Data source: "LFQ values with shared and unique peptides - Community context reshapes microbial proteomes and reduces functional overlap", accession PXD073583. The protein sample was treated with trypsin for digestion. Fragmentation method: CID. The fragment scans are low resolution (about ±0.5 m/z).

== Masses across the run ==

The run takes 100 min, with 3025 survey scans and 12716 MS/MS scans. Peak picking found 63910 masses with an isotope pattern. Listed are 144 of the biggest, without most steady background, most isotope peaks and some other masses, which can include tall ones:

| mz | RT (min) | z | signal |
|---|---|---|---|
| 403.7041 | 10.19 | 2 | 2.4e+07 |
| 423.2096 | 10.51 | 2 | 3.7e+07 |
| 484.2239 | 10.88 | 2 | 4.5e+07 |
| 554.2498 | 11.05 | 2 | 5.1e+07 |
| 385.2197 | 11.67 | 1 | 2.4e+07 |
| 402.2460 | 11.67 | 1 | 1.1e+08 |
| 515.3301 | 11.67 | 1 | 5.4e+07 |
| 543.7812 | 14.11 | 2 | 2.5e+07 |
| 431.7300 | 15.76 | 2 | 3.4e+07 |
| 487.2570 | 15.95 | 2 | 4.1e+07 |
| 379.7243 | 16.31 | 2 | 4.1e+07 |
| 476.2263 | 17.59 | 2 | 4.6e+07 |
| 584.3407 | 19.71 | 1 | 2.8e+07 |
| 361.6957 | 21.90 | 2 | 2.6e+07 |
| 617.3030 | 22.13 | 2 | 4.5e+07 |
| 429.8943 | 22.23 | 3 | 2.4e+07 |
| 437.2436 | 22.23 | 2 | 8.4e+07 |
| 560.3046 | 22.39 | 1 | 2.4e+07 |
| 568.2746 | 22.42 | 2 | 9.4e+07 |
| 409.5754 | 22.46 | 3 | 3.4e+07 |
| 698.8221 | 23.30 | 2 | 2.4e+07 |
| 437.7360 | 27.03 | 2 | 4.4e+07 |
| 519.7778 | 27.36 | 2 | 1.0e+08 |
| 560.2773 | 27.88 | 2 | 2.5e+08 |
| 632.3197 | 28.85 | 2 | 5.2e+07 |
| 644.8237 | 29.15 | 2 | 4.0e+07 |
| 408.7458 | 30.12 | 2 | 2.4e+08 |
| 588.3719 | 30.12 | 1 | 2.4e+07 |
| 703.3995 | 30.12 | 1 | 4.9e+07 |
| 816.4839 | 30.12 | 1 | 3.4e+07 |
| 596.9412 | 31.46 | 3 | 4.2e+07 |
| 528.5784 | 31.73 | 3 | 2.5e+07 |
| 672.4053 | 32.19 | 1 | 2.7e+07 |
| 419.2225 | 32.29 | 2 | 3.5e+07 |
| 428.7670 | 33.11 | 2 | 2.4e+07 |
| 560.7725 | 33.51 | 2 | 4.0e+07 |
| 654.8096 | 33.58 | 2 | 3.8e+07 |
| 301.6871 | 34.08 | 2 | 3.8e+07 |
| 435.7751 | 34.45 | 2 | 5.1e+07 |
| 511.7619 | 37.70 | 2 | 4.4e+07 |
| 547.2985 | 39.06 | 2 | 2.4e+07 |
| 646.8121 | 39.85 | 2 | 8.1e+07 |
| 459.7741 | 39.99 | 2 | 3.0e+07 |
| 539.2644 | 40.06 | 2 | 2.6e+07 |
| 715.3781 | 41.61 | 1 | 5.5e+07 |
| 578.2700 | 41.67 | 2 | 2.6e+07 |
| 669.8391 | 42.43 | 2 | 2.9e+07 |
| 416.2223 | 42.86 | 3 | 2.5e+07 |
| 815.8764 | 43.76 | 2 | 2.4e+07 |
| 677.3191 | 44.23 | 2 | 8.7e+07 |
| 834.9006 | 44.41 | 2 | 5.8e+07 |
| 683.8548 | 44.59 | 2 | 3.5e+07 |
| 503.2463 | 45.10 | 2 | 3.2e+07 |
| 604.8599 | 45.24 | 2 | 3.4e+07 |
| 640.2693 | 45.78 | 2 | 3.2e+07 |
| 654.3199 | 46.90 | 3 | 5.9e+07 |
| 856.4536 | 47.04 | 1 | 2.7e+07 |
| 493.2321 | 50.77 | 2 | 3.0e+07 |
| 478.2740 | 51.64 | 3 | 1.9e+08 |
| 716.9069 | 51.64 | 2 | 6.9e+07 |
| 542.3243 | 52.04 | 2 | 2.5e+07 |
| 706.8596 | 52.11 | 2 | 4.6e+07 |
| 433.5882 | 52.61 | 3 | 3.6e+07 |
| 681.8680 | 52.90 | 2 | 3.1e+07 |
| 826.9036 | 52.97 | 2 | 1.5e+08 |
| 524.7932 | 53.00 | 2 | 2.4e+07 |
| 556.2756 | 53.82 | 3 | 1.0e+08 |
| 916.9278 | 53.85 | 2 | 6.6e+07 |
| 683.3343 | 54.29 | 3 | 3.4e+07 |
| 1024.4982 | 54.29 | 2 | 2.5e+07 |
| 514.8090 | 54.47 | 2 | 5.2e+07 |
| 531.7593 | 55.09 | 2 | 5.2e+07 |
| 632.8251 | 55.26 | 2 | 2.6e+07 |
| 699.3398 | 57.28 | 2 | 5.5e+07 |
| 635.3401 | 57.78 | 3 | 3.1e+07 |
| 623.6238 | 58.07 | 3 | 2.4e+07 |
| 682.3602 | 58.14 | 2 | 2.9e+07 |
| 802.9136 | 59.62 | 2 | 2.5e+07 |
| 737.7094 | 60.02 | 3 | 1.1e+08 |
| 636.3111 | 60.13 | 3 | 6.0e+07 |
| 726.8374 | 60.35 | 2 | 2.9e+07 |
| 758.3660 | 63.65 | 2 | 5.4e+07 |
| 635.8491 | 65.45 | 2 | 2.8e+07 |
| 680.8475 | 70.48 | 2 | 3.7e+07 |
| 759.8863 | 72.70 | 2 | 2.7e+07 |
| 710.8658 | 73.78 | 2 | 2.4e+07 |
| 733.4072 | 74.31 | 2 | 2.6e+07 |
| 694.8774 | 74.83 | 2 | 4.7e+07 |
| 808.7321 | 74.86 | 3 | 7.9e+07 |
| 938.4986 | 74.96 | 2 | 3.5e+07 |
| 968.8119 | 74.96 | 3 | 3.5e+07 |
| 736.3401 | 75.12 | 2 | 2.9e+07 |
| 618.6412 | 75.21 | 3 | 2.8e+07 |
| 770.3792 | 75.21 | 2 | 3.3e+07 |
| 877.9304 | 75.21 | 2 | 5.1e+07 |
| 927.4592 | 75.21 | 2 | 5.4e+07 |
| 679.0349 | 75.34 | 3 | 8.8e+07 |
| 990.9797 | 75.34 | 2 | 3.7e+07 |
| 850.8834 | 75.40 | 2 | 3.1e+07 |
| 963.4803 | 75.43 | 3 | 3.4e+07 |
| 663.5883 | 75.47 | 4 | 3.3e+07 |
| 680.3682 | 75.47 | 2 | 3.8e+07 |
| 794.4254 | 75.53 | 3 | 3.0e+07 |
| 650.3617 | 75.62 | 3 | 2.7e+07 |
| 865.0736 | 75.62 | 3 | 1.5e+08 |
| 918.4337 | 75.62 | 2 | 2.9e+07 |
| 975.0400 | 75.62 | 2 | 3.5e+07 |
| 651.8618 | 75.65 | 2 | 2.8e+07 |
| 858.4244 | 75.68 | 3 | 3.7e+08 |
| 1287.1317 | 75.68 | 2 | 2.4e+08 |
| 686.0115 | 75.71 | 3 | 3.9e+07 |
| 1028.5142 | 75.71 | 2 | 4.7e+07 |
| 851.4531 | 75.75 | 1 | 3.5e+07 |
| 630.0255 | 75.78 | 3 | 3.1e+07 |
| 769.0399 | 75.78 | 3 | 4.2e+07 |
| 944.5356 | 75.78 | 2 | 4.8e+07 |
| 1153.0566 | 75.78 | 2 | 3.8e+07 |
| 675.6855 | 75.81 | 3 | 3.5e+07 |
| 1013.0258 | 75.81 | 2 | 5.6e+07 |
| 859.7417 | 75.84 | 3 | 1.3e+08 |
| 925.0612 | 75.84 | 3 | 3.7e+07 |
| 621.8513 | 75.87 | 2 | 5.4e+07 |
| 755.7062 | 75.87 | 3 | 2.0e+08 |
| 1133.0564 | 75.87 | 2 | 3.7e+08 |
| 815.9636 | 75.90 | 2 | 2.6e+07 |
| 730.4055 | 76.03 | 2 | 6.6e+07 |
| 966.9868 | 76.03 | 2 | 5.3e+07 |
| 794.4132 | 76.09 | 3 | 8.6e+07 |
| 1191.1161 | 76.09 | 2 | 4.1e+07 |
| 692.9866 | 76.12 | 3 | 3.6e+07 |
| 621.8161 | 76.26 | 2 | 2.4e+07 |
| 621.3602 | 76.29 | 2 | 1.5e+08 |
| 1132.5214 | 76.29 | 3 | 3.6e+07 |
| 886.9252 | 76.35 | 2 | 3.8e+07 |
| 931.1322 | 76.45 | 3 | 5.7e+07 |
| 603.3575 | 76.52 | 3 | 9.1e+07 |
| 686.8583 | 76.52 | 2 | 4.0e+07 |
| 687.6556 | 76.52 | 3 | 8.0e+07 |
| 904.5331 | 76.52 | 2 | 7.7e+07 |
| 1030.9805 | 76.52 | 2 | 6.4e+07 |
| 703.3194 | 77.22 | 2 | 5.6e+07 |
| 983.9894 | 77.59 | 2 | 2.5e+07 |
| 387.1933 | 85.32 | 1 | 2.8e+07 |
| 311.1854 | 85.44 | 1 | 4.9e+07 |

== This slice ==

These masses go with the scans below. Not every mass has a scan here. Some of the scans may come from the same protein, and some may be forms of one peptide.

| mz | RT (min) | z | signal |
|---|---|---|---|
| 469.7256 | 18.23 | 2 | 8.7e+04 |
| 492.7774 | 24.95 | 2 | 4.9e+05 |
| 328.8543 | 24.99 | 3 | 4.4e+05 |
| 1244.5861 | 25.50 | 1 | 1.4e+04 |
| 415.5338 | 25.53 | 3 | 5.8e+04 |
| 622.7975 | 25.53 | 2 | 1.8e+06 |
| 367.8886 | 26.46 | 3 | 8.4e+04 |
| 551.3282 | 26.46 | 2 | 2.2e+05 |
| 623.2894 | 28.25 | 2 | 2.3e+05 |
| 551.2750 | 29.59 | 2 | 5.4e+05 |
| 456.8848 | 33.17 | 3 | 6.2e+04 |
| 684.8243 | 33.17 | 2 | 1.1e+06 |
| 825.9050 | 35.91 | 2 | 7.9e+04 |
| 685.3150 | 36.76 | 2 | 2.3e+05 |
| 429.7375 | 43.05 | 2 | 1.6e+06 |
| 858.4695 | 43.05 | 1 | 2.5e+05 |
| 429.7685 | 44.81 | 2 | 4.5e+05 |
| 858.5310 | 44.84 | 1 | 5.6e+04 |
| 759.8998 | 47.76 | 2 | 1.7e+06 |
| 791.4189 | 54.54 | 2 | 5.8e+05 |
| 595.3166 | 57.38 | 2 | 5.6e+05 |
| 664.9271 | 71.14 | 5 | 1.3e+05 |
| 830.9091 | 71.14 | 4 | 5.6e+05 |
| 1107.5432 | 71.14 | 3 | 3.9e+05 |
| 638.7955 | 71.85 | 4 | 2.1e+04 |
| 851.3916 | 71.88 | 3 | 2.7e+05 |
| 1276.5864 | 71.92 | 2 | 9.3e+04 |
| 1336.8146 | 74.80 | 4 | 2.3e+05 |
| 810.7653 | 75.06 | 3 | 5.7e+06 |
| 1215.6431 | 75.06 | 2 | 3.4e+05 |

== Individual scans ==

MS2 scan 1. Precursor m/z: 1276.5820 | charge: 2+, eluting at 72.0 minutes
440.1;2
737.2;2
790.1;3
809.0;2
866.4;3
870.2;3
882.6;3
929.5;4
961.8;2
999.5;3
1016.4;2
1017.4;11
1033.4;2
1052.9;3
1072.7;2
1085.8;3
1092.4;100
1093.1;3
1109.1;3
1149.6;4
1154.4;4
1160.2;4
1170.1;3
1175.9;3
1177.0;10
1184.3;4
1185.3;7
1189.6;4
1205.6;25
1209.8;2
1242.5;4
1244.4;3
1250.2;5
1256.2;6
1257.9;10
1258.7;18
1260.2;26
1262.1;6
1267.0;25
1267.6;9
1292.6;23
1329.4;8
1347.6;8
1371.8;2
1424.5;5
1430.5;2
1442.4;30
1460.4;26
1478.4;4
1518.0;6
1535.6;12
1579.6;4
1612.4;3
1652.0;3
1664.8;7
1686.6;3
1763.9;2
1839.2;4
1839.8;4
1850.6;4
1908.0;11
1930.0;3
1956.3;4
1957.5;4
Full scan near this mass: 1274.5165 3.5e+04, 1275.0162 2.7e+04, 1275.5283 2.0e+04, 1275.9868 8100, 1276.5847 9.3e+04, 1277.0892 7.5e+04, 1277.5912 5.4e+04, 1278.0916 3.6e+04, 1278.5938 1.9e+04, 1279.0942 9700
Hits:
  MLEEAAGSVEGWSLPEENYEGVR (0.99)
Protein: Phosphomannomutase (SAMN02745229_02790, A0A1M5ZWF3, Butyrivibrio fibrisolvens)
Peak labels: y9 at 1092.4, y10 at 1205.6, y11 at 1292.6, y13 at 1535.6, b10 at 1017.4, y17 at 1908.0, p-H2O 2+ at 1267.6, b13 at 1347.6, b13-H2O at 1329.4, y14 at 1664.8, b12-H2O at 1242.5, y21 2+ at 1154.4, b10-H2O at 999.5, y15 2+ at 882.6, b18 at 1930.0, y7 at 866.4, y6 at 737.2, y15 at 1763.9

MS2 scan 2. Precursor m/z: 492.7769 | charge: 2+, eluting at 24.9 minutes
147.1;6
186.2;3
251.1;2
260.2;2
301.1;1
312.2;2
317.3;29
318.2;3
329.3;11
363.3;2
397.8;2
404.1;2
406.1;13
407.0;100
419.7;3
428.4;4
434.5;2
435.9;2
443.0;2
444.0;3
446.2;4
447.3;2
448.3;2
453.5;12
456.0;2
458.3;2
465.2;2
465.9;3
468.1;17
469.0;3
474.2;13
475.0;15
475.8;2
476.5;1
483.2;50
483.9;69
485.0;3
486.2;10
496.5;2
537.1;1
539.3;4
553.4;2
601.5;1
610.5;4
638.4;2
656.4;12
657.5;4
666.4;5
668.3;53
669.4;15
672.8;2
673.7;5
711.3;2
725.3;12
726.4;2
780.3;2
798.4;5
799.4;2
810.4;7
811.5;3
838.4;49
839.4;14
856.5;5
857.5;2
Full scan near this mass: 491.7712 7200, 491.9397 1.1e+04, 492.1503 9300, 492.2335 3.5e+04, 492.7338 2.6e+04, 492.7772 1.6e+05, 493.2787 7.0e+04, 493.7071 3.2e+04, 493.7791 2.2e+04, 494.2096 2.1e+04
Hits:
  GDRPLEGLK (0.99)
Protein: Phosphomannomutase (SAMN02745229_02790, A0A1M5ZWF3, Butyrivibrio fibrisolvens)
Peak labels: y7 2+ at 407.0, p-H2O 2+ at 483.9, b6 at 668.3, b8 at 838.4, y3 at 317.3, b6 isotope at 669.4, b8 isotope at 839.4, b7 at 725.3, y6 at 656.4, b3 at 329.3, a8 at 810.4, y1 at 147.1, y6 isotope at 657.5, y4 at 446.2, b5 at 539.3, y4-H2O at 428.4, b7 isotope at 726.4, y2 at 260.2, b3-NH3 at 312.2, y6-H2O at 638.4

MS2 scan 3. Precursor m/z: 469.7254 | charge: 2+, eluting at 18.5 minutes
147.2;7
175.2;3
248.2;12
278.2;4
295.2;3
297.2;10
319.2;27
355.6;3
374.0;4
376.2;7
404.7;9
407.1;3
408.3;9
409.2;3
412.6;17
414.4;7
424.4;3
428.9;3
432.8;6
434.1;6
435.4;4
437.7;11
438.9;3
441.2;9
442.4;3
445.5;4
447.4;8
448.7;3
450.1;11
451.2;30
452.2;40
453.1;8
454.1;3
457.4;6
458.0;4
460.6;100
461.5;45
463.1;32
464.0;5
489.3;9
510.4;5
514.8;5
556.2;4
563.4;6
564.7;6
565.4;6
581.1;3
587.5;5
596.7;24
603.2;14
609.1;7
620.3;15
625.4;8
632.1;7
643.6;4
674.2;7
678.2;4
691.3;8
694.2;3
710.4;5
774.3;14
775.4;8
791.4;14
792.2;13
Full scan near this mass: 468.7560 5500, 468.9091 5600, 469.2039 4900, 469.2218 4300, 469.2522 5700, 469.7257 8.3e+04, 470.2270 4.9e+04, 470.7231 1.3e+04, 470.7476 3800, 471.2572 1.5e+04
Hits:
  GGNM[Oxidation]LMATK (0.99)
Protein: Phosphomannomutase (SAMN02745229_02790, A0A1M5ZWF3, Butyrivibrio fibrisolvens)
Peak labels: p-H2O 2+ at 460.6, y3 at 319.2, y7 2+ at 412.6, b6 at 620.3, b6-NH3 at 603.2, b8-H2O at 774.3, y2 at 248.2, y4 at 450.1, y8 2+ at 441.2, b5 at 489.3, b7 at 691.3, b4 at 376.2, y1 at 147.2, b7-NH3 at 674.2, y5 at 563.4, y6 at 710.4

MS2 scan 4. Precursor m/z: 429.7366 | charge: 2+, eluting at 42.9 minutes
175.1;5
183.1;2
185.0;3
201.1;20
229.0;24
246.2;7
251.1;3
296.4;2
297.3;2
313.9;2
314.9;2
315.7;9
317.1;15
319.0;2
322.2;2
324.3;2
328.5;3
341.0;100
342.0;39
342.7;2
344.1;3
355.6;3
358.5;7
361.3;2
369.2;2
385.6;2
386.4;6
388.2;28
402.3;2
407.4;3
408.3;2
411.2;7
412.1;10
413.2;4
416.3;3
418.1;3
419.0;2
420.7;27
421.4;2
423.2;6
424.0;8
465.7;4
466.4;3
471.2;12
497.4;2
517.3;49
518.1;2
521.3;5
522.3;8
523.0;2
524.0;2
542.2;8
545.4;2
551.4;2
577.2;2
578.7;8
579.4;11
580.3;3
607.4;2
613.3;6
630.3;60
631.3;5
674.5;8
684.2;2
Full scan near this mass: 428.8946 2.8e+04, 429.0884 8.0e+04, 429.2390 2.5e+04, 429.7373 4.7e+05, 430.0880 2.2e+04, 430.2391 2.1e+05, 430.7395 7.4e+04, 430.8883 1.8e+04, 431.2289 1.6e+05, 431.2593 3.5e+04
Hits:
  DLLEAAAR (0.99)
Protein: Phosphomannomutase (SAMN02745229_02790, A0A1M5ZWF3, Butyrivibrio fibrisolvens)
Peak labels: y6 at 630.3, y5 at 517.3, y4 at 388.2, p-H2O 2+ at 420.7, b2 at 229.0, a2 at 201.1, y3 at 317.1, b4 at 471.2, y6 2+ at 315.7, b5 at 542.2, y2 at 246.2, y6 isotope at 631.3, y1 at 175.1, y5 isotope at 518.1

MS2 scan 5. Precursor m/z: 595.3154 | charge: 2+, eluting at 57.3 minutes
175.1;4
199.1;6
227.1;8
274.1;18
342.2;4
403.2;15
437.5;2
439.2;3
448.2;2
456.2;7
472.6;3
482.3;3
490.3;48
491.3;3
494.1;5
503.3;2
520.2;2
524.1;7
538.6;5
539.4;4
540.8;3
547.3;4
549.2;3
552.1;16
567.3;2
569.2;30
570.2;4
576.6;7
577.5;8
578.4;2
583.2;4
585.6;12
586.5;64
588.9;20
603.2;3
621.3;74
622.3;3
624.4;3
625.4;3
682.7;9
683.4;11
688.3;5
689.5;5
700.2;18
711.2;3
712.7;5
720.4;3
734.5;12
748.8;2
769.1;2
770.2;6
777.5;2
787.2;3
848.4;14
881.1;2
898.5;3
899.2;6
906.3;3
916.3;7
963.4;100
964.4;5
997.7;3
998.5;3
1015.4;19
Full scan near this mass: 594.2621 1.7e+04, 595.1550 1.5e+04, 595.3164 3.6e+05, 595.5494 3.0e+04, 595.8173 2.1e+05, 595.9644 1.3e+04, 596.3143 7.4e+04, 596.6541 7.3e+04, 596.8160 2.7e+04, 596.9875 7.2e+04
Hits:
  LIDNLMSEVR (0.99)
Protein: Spore germination protein YaaH (SAMN02745229_01391, A0A1M5XXX9, Butyrivibrio fibrisolvens)
Peak labels: y8 at 963.4, y5 at 621.3, p-H2O 2+ at 586.5, y4 at 490.3, b5 at 569.2, b9 at 1015.4, b6 at 700.2, y2 at 274.1, y3 at 403.2, y7 at 848.4, y6 at 734.5, b6-NH3 at 683.4, b2 at 227.1, b4 at 456.2, a2 at 199.1, y8 isotope at 964.4, y1 at 175.1, b5 isotope at 570.2, b3 at 342.2, b8-H2O at 898.5, b9-NH3 at 998.5, y4 isotope at 491.3, b4-NH3 at 439.2, y5-H2O at 603.2, y5 isotope at 622.3

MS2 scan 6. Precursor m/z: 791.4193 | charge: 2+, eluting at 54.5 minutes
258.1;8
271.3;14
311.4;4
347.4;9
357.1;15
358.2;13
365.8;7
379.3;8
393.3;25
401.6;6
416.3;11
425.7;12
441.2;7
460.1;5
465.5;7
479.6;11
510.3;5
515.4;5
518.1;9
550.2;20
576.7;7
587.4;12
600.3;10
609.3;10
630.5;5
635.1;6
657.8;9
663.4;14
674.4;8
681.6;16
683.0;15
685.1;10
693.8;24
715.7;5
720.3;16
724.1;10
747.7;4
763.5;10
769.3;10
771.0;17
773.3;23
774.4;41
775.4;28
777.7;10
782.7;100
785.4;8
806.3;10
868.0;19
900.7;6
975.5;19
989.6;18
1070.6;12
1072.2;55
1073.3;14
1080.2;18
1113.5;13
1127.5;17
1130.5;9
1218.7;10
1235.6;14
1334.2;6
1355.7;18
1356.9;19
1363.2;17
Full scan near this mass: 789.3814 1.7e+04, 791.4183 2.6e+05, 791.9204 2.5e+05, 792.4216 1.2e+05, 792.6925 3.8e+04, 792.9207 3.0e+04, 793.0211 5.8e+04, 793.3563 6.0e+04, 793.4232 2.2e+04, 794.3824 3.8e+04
Hits:
  IIVDAGNGAGGFYVTK (0.65)
Protein: Phosphomannomutase (SAMN02745229_02790, A0A1M5ZWF3, Butyrivibrio fibrisolvens), if the peptide is right
Peak labels: b12 at 1072.2, b10 at 868.0, y7 at 771.0, b7 at 683.0, b12 isotope at 1073.3

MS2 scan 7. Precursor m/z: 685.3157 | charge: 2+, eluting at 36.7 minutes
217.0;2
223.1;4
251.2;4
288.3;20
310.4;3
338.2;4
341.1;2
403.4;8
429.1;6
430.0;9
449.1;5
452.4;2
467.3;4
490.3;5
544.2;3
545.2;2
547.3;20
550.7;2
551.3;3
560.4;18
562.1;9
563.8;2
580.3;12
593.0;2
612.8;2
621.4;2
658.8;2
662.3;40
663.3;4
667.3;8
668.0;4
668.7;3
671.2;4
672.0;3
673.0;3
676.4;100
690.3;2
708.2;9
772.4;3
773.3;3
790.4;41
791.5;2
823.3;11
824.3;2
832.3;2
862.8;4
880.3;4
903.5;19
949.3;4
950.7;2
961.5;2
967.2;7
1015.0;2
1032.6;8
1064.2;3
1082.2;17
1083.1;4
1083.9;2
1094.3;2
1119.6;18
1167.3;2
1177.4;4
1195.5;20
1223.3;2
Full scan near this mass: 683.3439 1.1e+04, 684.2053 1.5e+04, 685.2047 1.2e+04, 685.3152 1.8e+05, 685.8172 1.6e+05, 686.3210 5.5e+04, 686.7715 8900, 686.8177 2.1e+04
Hits:
  SYSELQN[Deamidated]GSDIR (0.99)
Protein: Phosphomannomutase (SAMN02745229_02790, A0A1M5ZWF3, Butyrivibrio fibrisolvens)
Peak labels: p-H2O 2+ at 676.4, y7 at 790.4, y6 at 662.3, y5 at 547.3, y2 at 288.3, b11 at 1195.5, y8 at 903.5, y10 2+ at 560.4, y10 at 1119.6, b5 at 580.3, b7 at 823.3, b6 at 708.2, y3 at 403.4, y9 at 1032.6, y4 at 490.3, b4-H2O at 449.1, b3 at 338.2, a2 at 223.1, b8 at 880.3, b2 at 251.2, y6 isotope at 663.3, b4 at 467.3, y10-H2O 2+ at 551.3, y7-NH3 at 773.3, y7-H2O at 772.4, y7 isotope at 791.5, b6-H2O at 690.3, b7 isotope at 824.3

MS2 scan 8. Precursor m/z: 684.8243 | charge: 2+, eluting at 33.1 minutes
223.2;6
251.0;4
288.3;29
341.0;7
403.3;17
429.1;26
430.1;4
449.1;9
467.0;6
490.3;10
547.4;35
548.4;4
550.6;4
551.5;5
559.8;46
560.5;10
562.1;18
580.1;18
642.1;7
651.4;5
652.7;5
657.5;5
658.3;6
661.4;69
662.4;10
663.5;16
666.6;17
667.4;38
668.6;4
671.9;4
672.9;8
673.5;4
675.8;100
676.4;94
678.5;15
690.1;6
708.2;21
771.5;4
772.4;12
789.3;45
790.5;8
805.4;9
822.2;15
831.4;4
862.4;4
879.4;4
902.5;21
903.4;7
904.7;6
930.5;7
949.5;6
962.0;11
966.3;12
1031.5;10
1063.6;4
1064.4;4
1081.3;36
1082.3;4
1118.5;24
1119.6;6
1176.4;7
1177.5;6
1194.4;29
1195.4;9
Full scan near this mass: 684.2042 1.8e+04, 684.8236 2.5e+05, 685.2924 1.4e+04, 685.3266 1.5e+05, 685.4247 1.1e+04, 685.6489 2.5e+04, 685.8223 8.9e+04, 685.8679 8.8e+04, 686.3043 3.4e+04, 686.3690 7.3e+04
Compared with scan 7, this peptide measures about 0.98 Da lighter. The peaks in common include that scan's b2, b4, b5, b6, y2, y3, y4 and y5.
Hits:
  SYSELQNGSDIR (0.99)
Protein: Phosphomannomutase (SAMN02745229_02790, A0A1M5ZWF3, Butyrivibrio fibrisolvens)
Peak labels: p-H2O 2+ at 675.8, y6 at 661.4, y10 2+ at 559.8, y7 at 789.3, b10 at 1081.3, y5 at 547.4, b11 at 1194.4, y2 at 288.3, y10 at 1118.5, y8 at 902.5, b6 at 708.2, b5-H2O at 562.1, b5 at 580.1, y3 at 403.3, b7 at 822.2, y7-NH3 at 772.4, b9 at 966.3, y9 at 1031.5, y4 at 490.3, y6 isotope at 662.4, b7-NH3 at 805.4, b4-H2O at 449.1, b11 isotope at 1195.4, y7 isotope at 790.5, b11-H2O at 1176.4, y8 isotope at 903.4, b4 at 467.0, y10 isotope at 1119.6, a2 at 223.2, b9-NH3 at 949.5, b2 at 251.0, b8-NH3 at 862.4, b10-NH3 at 1064.4, b8 at 879.4, y5 isotope at 548.4, b10-H2O at 1063.6, b10 isotope at 1082.3

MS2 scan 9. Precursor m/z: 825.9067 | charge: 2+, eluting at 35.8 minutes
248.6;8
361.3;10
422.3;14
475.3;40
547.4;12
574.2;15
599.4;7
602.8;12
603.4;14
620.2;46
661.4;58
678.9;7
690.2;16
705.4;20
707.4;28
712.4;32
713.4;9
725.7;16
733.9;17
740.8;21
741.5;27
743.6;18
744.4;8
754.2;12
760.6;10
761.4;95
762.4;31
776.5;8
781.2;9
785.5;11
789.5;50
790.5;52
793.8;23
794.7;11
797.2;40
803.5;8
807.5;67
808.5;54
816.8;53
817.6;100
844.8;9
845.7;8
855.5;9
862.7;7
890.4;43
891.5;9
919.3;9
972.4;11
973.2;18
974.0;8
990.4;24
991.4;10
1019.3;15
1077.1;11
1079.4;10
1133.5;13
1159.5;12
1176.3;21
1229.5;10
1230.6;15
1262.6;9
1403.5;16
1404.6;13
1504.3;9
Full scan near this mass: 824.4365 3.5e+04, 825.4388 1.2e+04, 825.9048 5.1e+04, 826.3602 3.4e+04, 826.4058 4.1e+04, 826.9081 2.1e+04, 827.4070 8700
Hits:
  GIAM[Oxidation]ENETGASVNLTK (0.99)
Protein: Phosphomannomutase (SAMN02745229_02790, A0A1M5ZWF3, Butyrivibrio fibrisolvens)
Peak labels: b7 at 761.4, y6 at 661.4, p-H2O 2+ at 816.8, y8 at 789.5, y9 at 890.4, y4 at 475.3, y15 2+ at 797.2, b7 isotope at 762.4, b10 at 990.4, b12 at 1176.3, y14 2+ at 740.8, y13 2+ at 705.4, b14 at 1403.5, y5 at 574.2, y10 at 1019.3, b14 isotope at 1404.6, y11 at 1133.5, b12-NH3 at 1159.5, b10-H2O at 972.4, b10 isotope at 991.4, y3 at 361.3, b9 at 919.3, y12 at 1262.6, y9 isotope at 891.5, b8 at 862.7

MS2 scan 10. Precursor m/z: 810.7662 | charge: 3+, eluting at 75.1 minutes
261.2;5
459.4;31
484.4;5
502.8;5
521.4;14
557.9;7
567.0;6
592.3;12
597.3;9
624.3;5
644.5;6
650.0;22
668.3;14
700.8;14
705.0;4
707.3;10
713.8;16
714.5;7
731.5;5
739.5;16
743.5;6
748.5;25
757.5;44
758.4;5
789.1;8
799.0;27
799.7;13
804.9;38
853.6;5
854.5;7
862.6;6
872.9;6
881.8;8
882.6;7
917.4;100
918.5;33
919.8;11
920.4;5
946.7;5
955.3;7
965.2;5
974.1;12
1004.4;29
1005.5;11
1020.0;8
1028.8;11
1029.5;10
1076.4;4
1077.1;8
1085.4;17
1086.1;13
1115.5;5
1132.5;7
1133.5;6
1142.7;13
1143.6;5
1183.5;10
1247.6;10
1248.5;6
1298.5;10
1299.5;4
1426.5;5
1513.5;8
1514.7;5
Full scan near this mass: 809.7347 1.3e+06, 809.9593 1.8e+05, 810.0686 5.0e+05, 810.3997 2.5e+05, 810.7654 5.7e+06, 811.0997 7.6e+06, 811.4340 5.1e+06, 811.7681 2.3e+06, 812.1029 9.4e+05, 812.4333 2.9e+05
Hits:
  LKEILAGEDTLDQSPLDAFINK (0.99)
Protein: Phosphomannomutase (SAMN02745229_02790, A0A1M5ZWF3, Butyrivibrio fibrisolvens)
Peak labels: y8 at 917.4, b14 2+ at 757.5, p-H2O 3+ at 804.9, y8 isotope at 918.5, y8 2+ at 459.4, y9 at 1004.4, b14-H2O 2+ at 748.5, b12 2+ at 650.0, b20 2+ at 1085.4, b13 2+ at 713.8, y4 at 521.4, b6 at 668.3, b21 2+ at 1142.7, y5 at 592.3, y18 2+ at 974.1, y9 isotope at 1005.5, b17 2+ at 919.8, b19 2+ at 1028.8, b12 at 1298.5, b11 at 1183.5, y6 at 707.3, y11 at 1247.6, b5 at 597.3, b14 at 1513.5, b19-H2O 2+ at 1020.0, y14 2+ at 789.1, y16 2+ at 881.8, b18 2+ at 955.3, y10 at 1132.5, b8 at 854.5, y10 isotope at 1133.5, y16-H2O 2+ at 872.9, y10 2+ at 567.0, y11 isotope at 1248.5, b16 2+ at 862.6, y10-NH3 at 1115.5, y11 2+ at 624.3, y9 2+ at 502.8, y13 2+ at 731.5, b13 at 1426.5, b4 at 484.4, b13-H2O 2+ at 705.0, b20-H2O 2+ at 1076.4, b12 isotope at 1299.5

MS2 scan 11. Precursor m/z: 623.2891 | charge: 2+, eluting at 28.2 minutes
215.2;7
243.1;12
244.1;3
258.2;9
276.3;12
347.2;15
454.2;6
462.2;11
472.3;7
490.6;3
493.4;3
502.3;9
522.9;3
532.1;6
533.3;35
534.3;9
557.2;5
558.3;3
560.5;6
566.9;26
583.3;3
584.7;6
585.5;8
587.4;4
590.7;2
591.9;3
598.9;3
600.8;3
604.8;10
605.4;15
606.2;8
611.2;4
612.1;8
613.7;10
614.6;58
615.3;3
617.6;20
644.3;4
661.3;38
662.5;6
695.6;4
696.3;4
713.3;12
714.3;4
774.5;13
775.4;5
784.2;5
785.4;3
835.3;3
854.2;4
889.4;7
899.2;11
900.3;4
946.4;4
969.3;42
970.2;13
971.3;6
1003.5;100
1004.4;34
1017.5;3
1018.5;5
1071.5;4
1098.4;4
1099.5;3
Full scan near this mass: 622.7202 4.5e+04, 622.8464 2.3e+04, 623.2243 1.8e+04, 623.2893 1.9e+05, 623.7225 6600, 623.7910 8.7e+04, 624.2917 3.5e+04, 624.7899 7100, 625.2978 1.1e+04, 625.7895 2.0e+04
Hits:
  IEGGDLQAN[Deamidated]GDR (0.99)
Protein: Phosphomannomutase (SAMN02745229_02790, A0A1M5ZWF3, Butyrivibrio fibrisolvens)
Peak labels: y10 at 1003.5, p-H2O 2+ at 614.6, y6 at 661.3, y5 at 533.3, y10 isotope at 1004.4, y11 2+ at 566.9, y3 at 347.2, y7 at 774.5, b7 at 713.3, b2 at 243.1, y4 at 462.2, y10 2+ at 502.3, y5 isotope at 534.3, b5 at 472.3, y8 at 889.4, a2 at 215.2, b5-H2O at 454.2, y6 isotope at 662.5, y7 isotope at 775.4, y9 at 946.4, b11 at 1071.5, b7-NH3 at 696.3, b7 isotope at 714.3, y6-NH3 at 644.3

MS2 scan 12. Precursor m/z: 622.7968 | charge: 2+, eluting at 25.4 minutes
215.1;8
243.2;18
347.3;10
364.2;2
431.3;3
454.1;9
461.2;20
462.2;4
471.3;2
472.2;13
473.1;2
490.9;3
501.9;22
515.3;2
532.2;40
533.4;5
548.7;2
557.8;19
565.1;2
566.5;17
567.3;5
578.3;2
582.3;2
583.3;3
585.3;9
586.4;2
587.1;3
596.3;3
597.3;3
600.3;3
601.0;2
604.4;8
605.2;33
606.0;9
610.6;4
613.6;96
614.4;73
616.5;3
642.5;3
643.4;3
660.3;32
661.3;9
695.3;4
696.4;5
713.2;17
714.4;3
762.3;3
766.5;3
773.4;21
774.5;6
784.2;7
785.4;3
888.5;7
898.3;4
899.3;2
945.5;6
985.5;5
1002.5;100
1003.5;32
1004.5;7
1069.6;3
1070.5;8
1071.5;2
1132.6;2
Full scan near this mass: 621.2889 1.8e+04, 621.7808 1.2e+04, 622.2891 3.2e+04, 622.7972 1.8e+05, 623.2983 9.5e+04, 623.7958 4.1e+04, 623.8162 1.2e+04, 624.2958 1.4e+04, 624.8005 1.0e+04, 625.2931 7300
Compared with scan 11, the neutral mass is about 0.98 Da lighter. The peaks in common include scan 11's b2, b5, y3, y10 2+ and y11 2+.
Hits:
  IEGGDLQANGDR (0.99)
Protein: Phosphomannomutase (SAMN02745229_02790, A0A1M5ZWF3, Butyrivibrio fibrisolvens)
Peak labels: y10 at 1002.5, p-H2O 2+ at 613.6, y5 at 532.2, y10 isotope at 1003.5, y6 at 660.3, y10 2+ at 501.9, y7 at 773.4, y4 at 461.2, b2 at 243.2, y11 2+ at 566.5, b5 at 472.2, y3 at 347.3, b5-H2O at 454.1, b6 at 585.3, y6 isotope at 661.3, a2 at 215.1, b11 at 1070.5, y8 at 888.5, y7 isotope at 774.5, y9 at 945.5, y5 isotope at 533.4, b7-NH3 at 696.4, b9 at 898.3, b7-H2O at 695.3, y4 isotope at 462.2, b8-H2O at 766.5, b5 isotope at 473.1, b6 isotope at 586.4, b9 isotope at 899.3, y5-NH3 at 515.3, b11 isotope at 1071.5

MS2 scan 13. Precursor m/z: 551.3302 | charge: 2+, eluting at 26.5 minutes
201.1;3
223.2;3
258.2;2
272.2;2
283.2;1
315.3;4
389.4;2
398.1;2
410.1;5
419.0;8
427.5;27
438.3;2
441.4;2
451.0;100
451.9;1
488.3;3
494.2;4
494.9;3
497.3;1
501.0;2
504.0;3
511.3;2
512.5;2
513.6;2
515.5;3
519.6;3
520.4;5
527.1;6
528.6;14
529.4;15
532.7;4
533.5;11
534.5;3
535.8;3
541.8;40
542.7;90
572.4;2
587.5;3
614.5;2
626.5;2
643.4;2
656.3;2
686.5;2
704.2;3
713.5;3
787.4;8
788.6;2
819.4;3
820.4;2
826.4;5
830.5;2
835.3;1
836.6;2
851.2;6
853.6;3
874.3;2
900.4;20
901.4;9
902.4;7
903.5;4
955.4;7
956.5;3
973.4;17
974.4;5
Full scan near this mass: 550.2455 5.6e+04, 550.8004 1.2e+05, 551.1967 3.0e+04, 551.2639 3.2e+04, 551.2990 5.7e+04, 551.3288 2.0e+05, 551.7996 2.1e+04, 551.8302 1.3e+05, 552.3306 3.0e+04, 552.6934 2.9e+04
Hits:
  KADTVVVLEK (0.99)
Protein: Spore germination protein YaaH (SAMN02745229_01391, A0A1M5XXX9, Butyrivibrio fibrisolvens)
Peak labels: y9 at 973.4, y7 at 787.4, b8 at 826.4, y9 isotope at 974.4, y4 at 488.3, y6 at 686.5, b4-H2O at 398.1, y7 isotope at 788.6

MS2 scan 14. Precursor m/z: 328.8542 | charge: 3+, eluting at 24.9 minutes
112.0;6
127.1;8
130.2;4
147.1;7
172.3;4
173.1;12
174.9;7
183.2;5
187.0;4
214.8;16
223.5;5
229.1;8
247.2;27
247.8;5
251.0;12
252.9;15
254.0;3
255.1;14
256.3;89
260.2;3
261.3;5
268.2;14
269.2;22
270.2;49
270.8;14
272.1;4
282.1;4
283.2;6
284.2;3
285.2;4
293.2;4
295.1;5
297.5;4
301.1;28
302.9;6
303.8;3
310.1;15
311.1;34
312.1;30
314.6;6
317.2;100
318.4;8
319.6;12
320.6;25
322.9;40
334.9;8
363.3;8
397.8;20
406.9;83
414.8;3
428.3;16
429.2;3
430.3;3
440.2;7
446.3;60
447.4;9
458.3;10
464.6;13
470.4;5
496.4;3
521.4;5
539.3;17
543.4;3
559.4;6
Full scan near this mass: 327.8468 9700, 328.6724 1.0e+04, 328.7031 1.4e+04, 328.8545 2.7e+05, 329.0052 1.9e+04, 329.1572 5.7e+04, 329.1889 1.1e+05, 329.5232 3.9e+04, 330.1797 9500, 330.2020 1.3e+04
Same neutral mass as scan 2, in a different charge state and at about the same time. Recurring here: scan 2's b5, y1, y2, y3, y4 and y7 2+.
Hits:
  GDRPLEGLK (0.99)
Protein: Phosphomannomutase (SAMN02745229_02790, A0A1M5ZWF3, Butyrivibrio fibrisolvens)
Peak labels: y3 at 317.2, y7 2+ at 406.9, y4 at 446.3, b5 2+ at 270.2, p-H2O 3+ at 322.9, b3-H2O at 311.1, a3 at 301.1, b5 at 539.3, y8 3+ at 310.1, y8 2+ at 464.6, b2 at 173.1, y4 isotope at 447.4, b6 2+ at 334.9, y1 at 147.1, y5 at 559.4, y2 at 260.2

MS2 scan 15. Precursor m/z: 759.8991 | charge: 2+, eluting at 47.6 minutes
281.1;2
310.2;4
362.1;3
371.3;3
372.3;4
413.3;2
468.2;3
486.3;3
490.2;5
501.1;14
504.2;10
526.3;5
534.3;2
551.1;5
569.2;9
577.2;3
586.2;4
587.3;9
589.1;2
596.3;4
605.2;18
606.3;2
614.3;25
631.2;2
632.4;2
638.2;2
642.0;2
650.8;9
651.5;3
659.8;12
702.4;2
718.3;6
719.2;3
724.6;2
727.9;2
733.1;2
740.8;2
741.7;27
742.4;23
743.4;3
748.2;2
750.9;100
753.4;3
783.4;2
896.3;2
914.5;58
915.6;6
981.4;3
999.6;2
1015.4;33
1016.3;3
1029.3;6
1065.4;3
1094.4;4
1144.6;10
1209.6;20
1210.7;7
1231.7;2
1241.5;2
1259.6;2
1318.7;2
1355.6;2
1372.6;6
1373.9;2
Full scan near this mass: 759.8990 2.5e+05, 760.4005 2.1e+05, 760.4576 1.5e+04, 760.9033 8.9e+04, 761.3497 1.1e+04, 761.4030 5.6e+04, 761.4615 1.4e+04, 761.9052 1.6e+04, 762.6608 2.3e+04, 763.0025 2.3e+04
Hits:
  LSSSETPVLDTEIK (0.99)
Protein: Phosphomannomutase (SAMN02745229_02790, A0A1M5ZWF3, Butyrivibrio fibrisolvens)
Peak labels: p-H2O 2+ at 750.9, y8 at 914.5, y9 at 1015.4, b6 or y5 at 605.2, y12 2+ at 659.8, b5 at 504.2, y10 at 1144.6, y5-H2O or b6-H2O at 587.3, y12-H2O 2+ at 650.8, b10 at 1029.3, y6 at 718.3, b13 at 1372.6, y8 isotope at 915.6, y4 at 490.2, b5-H2O at 486.3, y9 isotope at 1016.3, a6 at 577.2, y6 isotope at 719.2, b8-H2O at 783.4, y12 at 1318.7, b13-NH3 at 1355.6, b12-H2O at 1241.5, b12 at 1259.6

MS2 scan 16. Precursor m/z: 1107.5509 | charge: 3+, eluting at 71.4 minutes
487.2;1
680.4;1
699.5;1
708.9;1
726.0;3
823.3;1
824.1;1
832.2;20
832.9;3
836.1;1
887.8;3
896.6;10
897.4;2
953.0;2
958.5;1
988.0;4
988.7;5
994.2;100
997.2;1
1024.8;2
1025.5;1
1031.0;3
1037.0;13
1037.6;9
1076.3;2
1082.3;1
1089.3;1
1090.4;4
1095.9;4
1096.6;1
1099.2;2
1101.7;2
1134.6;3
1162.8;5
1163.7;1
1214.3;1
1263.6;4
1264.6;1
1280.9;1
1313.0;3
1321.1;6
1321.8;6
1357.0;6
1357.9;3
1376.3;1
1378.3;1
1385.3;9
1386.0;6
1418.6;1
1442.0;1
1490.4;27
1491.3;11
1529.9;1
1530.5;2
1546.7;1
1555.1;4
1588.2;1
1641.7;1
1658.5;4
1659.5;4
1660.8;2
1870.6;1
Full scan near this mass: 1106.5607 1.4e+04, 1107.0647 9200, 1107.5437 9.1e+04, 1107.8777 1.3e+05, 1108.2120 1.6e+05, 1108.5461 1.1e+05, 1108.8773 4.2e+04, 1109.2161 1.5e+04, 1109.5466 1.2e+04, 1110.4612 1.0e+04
Hits:
  VLEPLGADTTGSQFLEPDGSFPNHIPNPENK (0.90)
Protein: Phosphomannomutase (SAMN02745229_02790, A0A1M5ZWF3, Butyrivibrio fibrisolvens)
Peak labels: y28 3+ at 994.2, y28 2+ at 1490.4, y15 2+ at 832.2, y29 3+ at 1037.0, y16 2+ or b9 at 896.6, y26 2+ at 1385.3, y25 2+ at 1357.0, y24 2+ at 1321.1, y21 2+ at 1162.8, y23 2+ at 1263.6, y29 2+ at 1555.1, y19 2+ at 1090.4, y13 2+ at 726.0, y17 2+ at 953.0

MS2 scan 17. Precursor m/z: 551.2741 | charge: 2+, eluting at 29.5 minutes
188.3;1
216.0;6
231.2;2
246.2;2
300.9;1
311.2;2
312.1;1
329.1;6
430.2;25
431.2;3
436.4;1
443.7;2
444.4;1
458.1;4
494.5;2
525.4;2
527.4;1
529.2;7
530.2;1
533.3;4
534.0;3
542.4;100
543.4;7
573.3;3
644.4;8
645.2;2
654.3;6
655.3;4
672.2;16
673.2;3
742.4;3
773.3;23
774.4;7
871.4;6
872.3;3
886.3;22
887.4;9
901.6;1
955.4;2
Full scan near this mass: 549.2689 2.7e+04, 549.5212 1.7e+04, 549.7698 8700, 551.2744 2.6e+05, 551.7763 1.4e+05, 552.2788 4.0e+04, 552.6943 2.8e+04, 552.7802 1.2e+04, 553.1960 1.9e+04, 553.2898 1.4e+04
Hits:
  NTLEDVPADK (0.99)
Protein: Spore germination protein YaaH (SAMN02745229_01391, A0A1M5XXX9, Butyrivibrio fibrisolvens)
Peak labels: p-H2O 2+ at 542.4, y4 at 430.2, y7 at 773.3, y8 at 886.3, b6 at 672.2, y8 isotope at 887.4, y6 at 644.4, y7 isotope at 774.4, y5 at 529.2, b2 at 216.0, b6-H2O at 654.3, b3 at 329.1, b4 at 458.1, b5 at 573.3, y4 isotope at 431.2, b6 isotope at 673.2, y6 isotope at 645.2, b9 at 955.4, y5 isotope at 530.2

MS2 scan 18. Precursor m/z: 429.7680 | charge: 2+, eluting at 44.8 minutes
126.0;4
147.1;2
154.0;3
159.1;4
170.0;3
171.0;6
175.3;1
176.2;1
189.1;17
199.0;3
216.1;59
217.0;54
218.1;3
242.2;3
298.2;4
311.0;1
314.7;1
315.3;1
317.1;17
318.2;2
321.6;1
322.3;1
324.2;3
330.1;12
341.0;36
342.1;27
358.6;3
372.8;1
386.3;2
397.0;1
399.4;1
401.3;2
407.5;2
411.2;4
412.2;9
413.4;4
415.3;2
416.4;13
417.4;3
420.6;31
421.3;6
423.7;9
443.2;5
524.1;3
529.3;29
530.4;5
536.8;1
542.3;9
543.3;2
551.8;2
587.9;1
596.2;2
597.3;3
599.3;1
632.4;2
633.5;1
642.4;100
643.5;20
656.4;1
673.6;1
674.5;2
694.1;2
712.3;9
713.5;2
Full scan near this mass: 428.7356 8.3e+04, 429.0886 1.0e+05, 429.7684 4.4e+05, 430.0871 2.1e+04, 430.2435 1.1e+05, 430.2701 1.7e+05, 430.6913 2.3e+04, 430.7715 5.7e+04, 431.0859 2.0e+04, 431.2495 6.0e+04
Hits:
  SEILVGLK (0.98)
Protein: Spore germination protein YaaH (SAMN02745229_01391, A0A1M5XXX9, Butyrivibrio fibrisolvens)
Peak labels: y6 at 642.4, p-H2O 2+ at 420.6, y5 at 529.3, y6 isotope at 643.5, y3 at 317.1, a2 at 189.1, y4 at 416.4, b3 at 330.1, b5 at 542.3, b7 at 712.3, b4 at 443.2, y5 isotope at 530.4, y4 isotope at 417.4, b2-H2O at 199.0, y2-H2O at 242.2, y1 at 147.1, y7 2+ at 386.3, b7 isotope at 713.5, b5 isotope at 543.3

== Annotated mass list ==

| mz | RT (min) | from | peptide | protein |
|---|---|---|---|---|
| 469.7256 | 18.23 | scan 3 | GGNM[Oxidation]LMATK | Phosphomannomutase (A0A1M5ZWF3) |
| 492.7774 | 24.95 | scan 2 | GDRPLEGLK | Phosphomannomutase (A0A1M5ZWF3) |
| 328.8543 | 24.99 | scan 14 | GDRPLEGLK | Phosphomannomutase (A0A1M5ZWF3) |
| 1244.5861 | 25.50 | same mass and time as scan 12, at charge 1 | IEGGDLQANGDR | Phosphomannomutase (A0A1M5ZWF3) |
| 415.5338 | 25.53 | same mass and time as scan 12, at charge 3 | IEGGDLQANGDR | Phosphomannomutase (A0A1M5ZWF3) |
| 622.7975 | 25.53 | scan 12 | IEGGDLQANGDR | Phosphomannomutase (A0A1M5ZWF3) |
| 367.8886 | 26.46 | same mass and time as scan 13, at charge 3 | KADTVVVLEK | Spore germination protein YaaH (A0A1M5XXX9) |
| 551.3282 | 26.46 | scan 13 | KADTVVVLEK | Spore germination protein YaaH (A0A1M5XXX9) |
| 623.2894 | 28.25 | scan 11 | IEGGDLQAN[Deamidated]GDR | Phosphomannomutase (A0A1M5ZWF3) |
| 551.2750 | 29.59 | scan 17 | NTLEDVPADK | Spore germination protein YaaH (A0A1M5XXX9) |
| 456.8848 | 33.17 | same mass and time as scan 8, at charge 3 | SYSELQNGSDIR | Phosphomannomutase (A0A1M5ZWF3) |
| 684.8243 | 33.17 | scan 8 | SYSELQNGSDIR | Phosphomannomutase (A0A1M5ZWF3) |
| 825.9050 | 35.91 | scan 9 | GIAM[Oxidation]ENETGASVNLTK | Phosphomannomutase (A0A1M5ZWF3) |
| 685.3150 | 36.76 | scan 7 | SYSELQN[Deamidated]GSDIR | Phosphomannomutase (A0A1M5ZWF3) |
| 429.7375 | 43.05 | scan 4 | DLLEAAAR | Phosphomannomutase (A0A1M5ZWF3) |
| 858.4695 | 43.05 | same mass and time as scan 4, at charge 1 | DLLEAAAR | Phosphomannomutase (A0A1M5ZWF3) |
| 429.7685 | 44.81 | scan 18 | SEILVGLK | Spore germination protein YaaH (A0A1M5XXX9) |
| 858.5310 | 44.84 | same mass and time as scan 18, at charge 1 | SEILVGLK | Spore germination protein YaaH (A0A1M5XXX9) |
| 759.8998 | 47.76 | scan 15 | LSSSETPVLDTEIK | Phosphomannomutase (A0A1M5ZWF3) |
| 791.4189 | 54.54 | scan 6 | IIVDAGNGAGGFYVTK (uncertain) | Phosphomannomutase (A0A1M5ZWF3), if the peptide is right |
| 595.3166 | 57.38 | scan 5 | LIDNLMSEVR | Spore germination protein YaaH (A0A1M5XXX9) |
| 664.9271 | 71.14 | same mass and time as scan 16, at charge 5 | VLEPLGADTTGSQFLEPDGSFPNHIPNPENK | Phosphomannomutase (A0A1M5ZWF3) |
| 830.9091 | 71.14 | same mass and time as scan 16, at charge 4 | VLEPLGADTTGSQFLEPDGSFPNHIPNPENK | Phosphomannomutase (A0A1M5ZWF3) |
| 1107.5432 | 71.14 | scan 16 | VLEPLGADTTGSQFLEPDGSFPNHIPNPENK | Phosphomannomutase (A0A1M5ZWF3) |
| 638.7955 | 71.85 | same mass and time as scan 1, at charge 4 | MLEEAAGSVEGWSLPEENYEGVR | Phosphomannomutase (A0A1M5ZWF3) |
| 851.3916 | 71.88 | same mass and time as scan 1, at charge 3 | MLEEAAGSVEGWSLPEENYEGVR | Phosphomannomutase (A0A1M5ZWF3) |
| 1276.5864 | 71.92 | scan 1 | MLEEAAGSVEGWSLPEENYEGVR | Phosphomannomutase (A0A1M5ZWF3) |
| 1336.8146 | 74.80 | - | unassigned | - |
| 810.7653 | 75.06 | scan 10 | LKEILAGEDTLDQSPLDAFINK | Phosphomannomutase (A0A1M5ZWF3) |
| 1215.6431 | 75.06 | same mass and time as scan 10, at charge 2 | LKEILAGEDTLDQSPLDAFINK | Phosphomannomutase (A0A1M5ZWF3) |

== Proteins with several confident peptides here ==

- Scans 1, 2, 3, 4, 7, 8, 9, 10, 11, 12, 14, 15 and 16: 10 peptides of Phosphomannomutase (SAMN02745229_02790, A0A1M5ZWF3, Butyrivibrio fibrisolvens). These scans cover residues 2-29, 66-73, 150-163, 186-194, 211-241, 409-420, 424-446 and 479-509 of its 509 residues. Scan 6 may belong here too.
- Scans 5, 13, 17 and 18: 4 peptides of Spore germination protein YaaH (SAMN02745229_01391, A0A1M5XXX9, Butyrivibrio fibrisolvens). These scans cover residues 188-205, 349-358 and 460-469 of its 578 residues.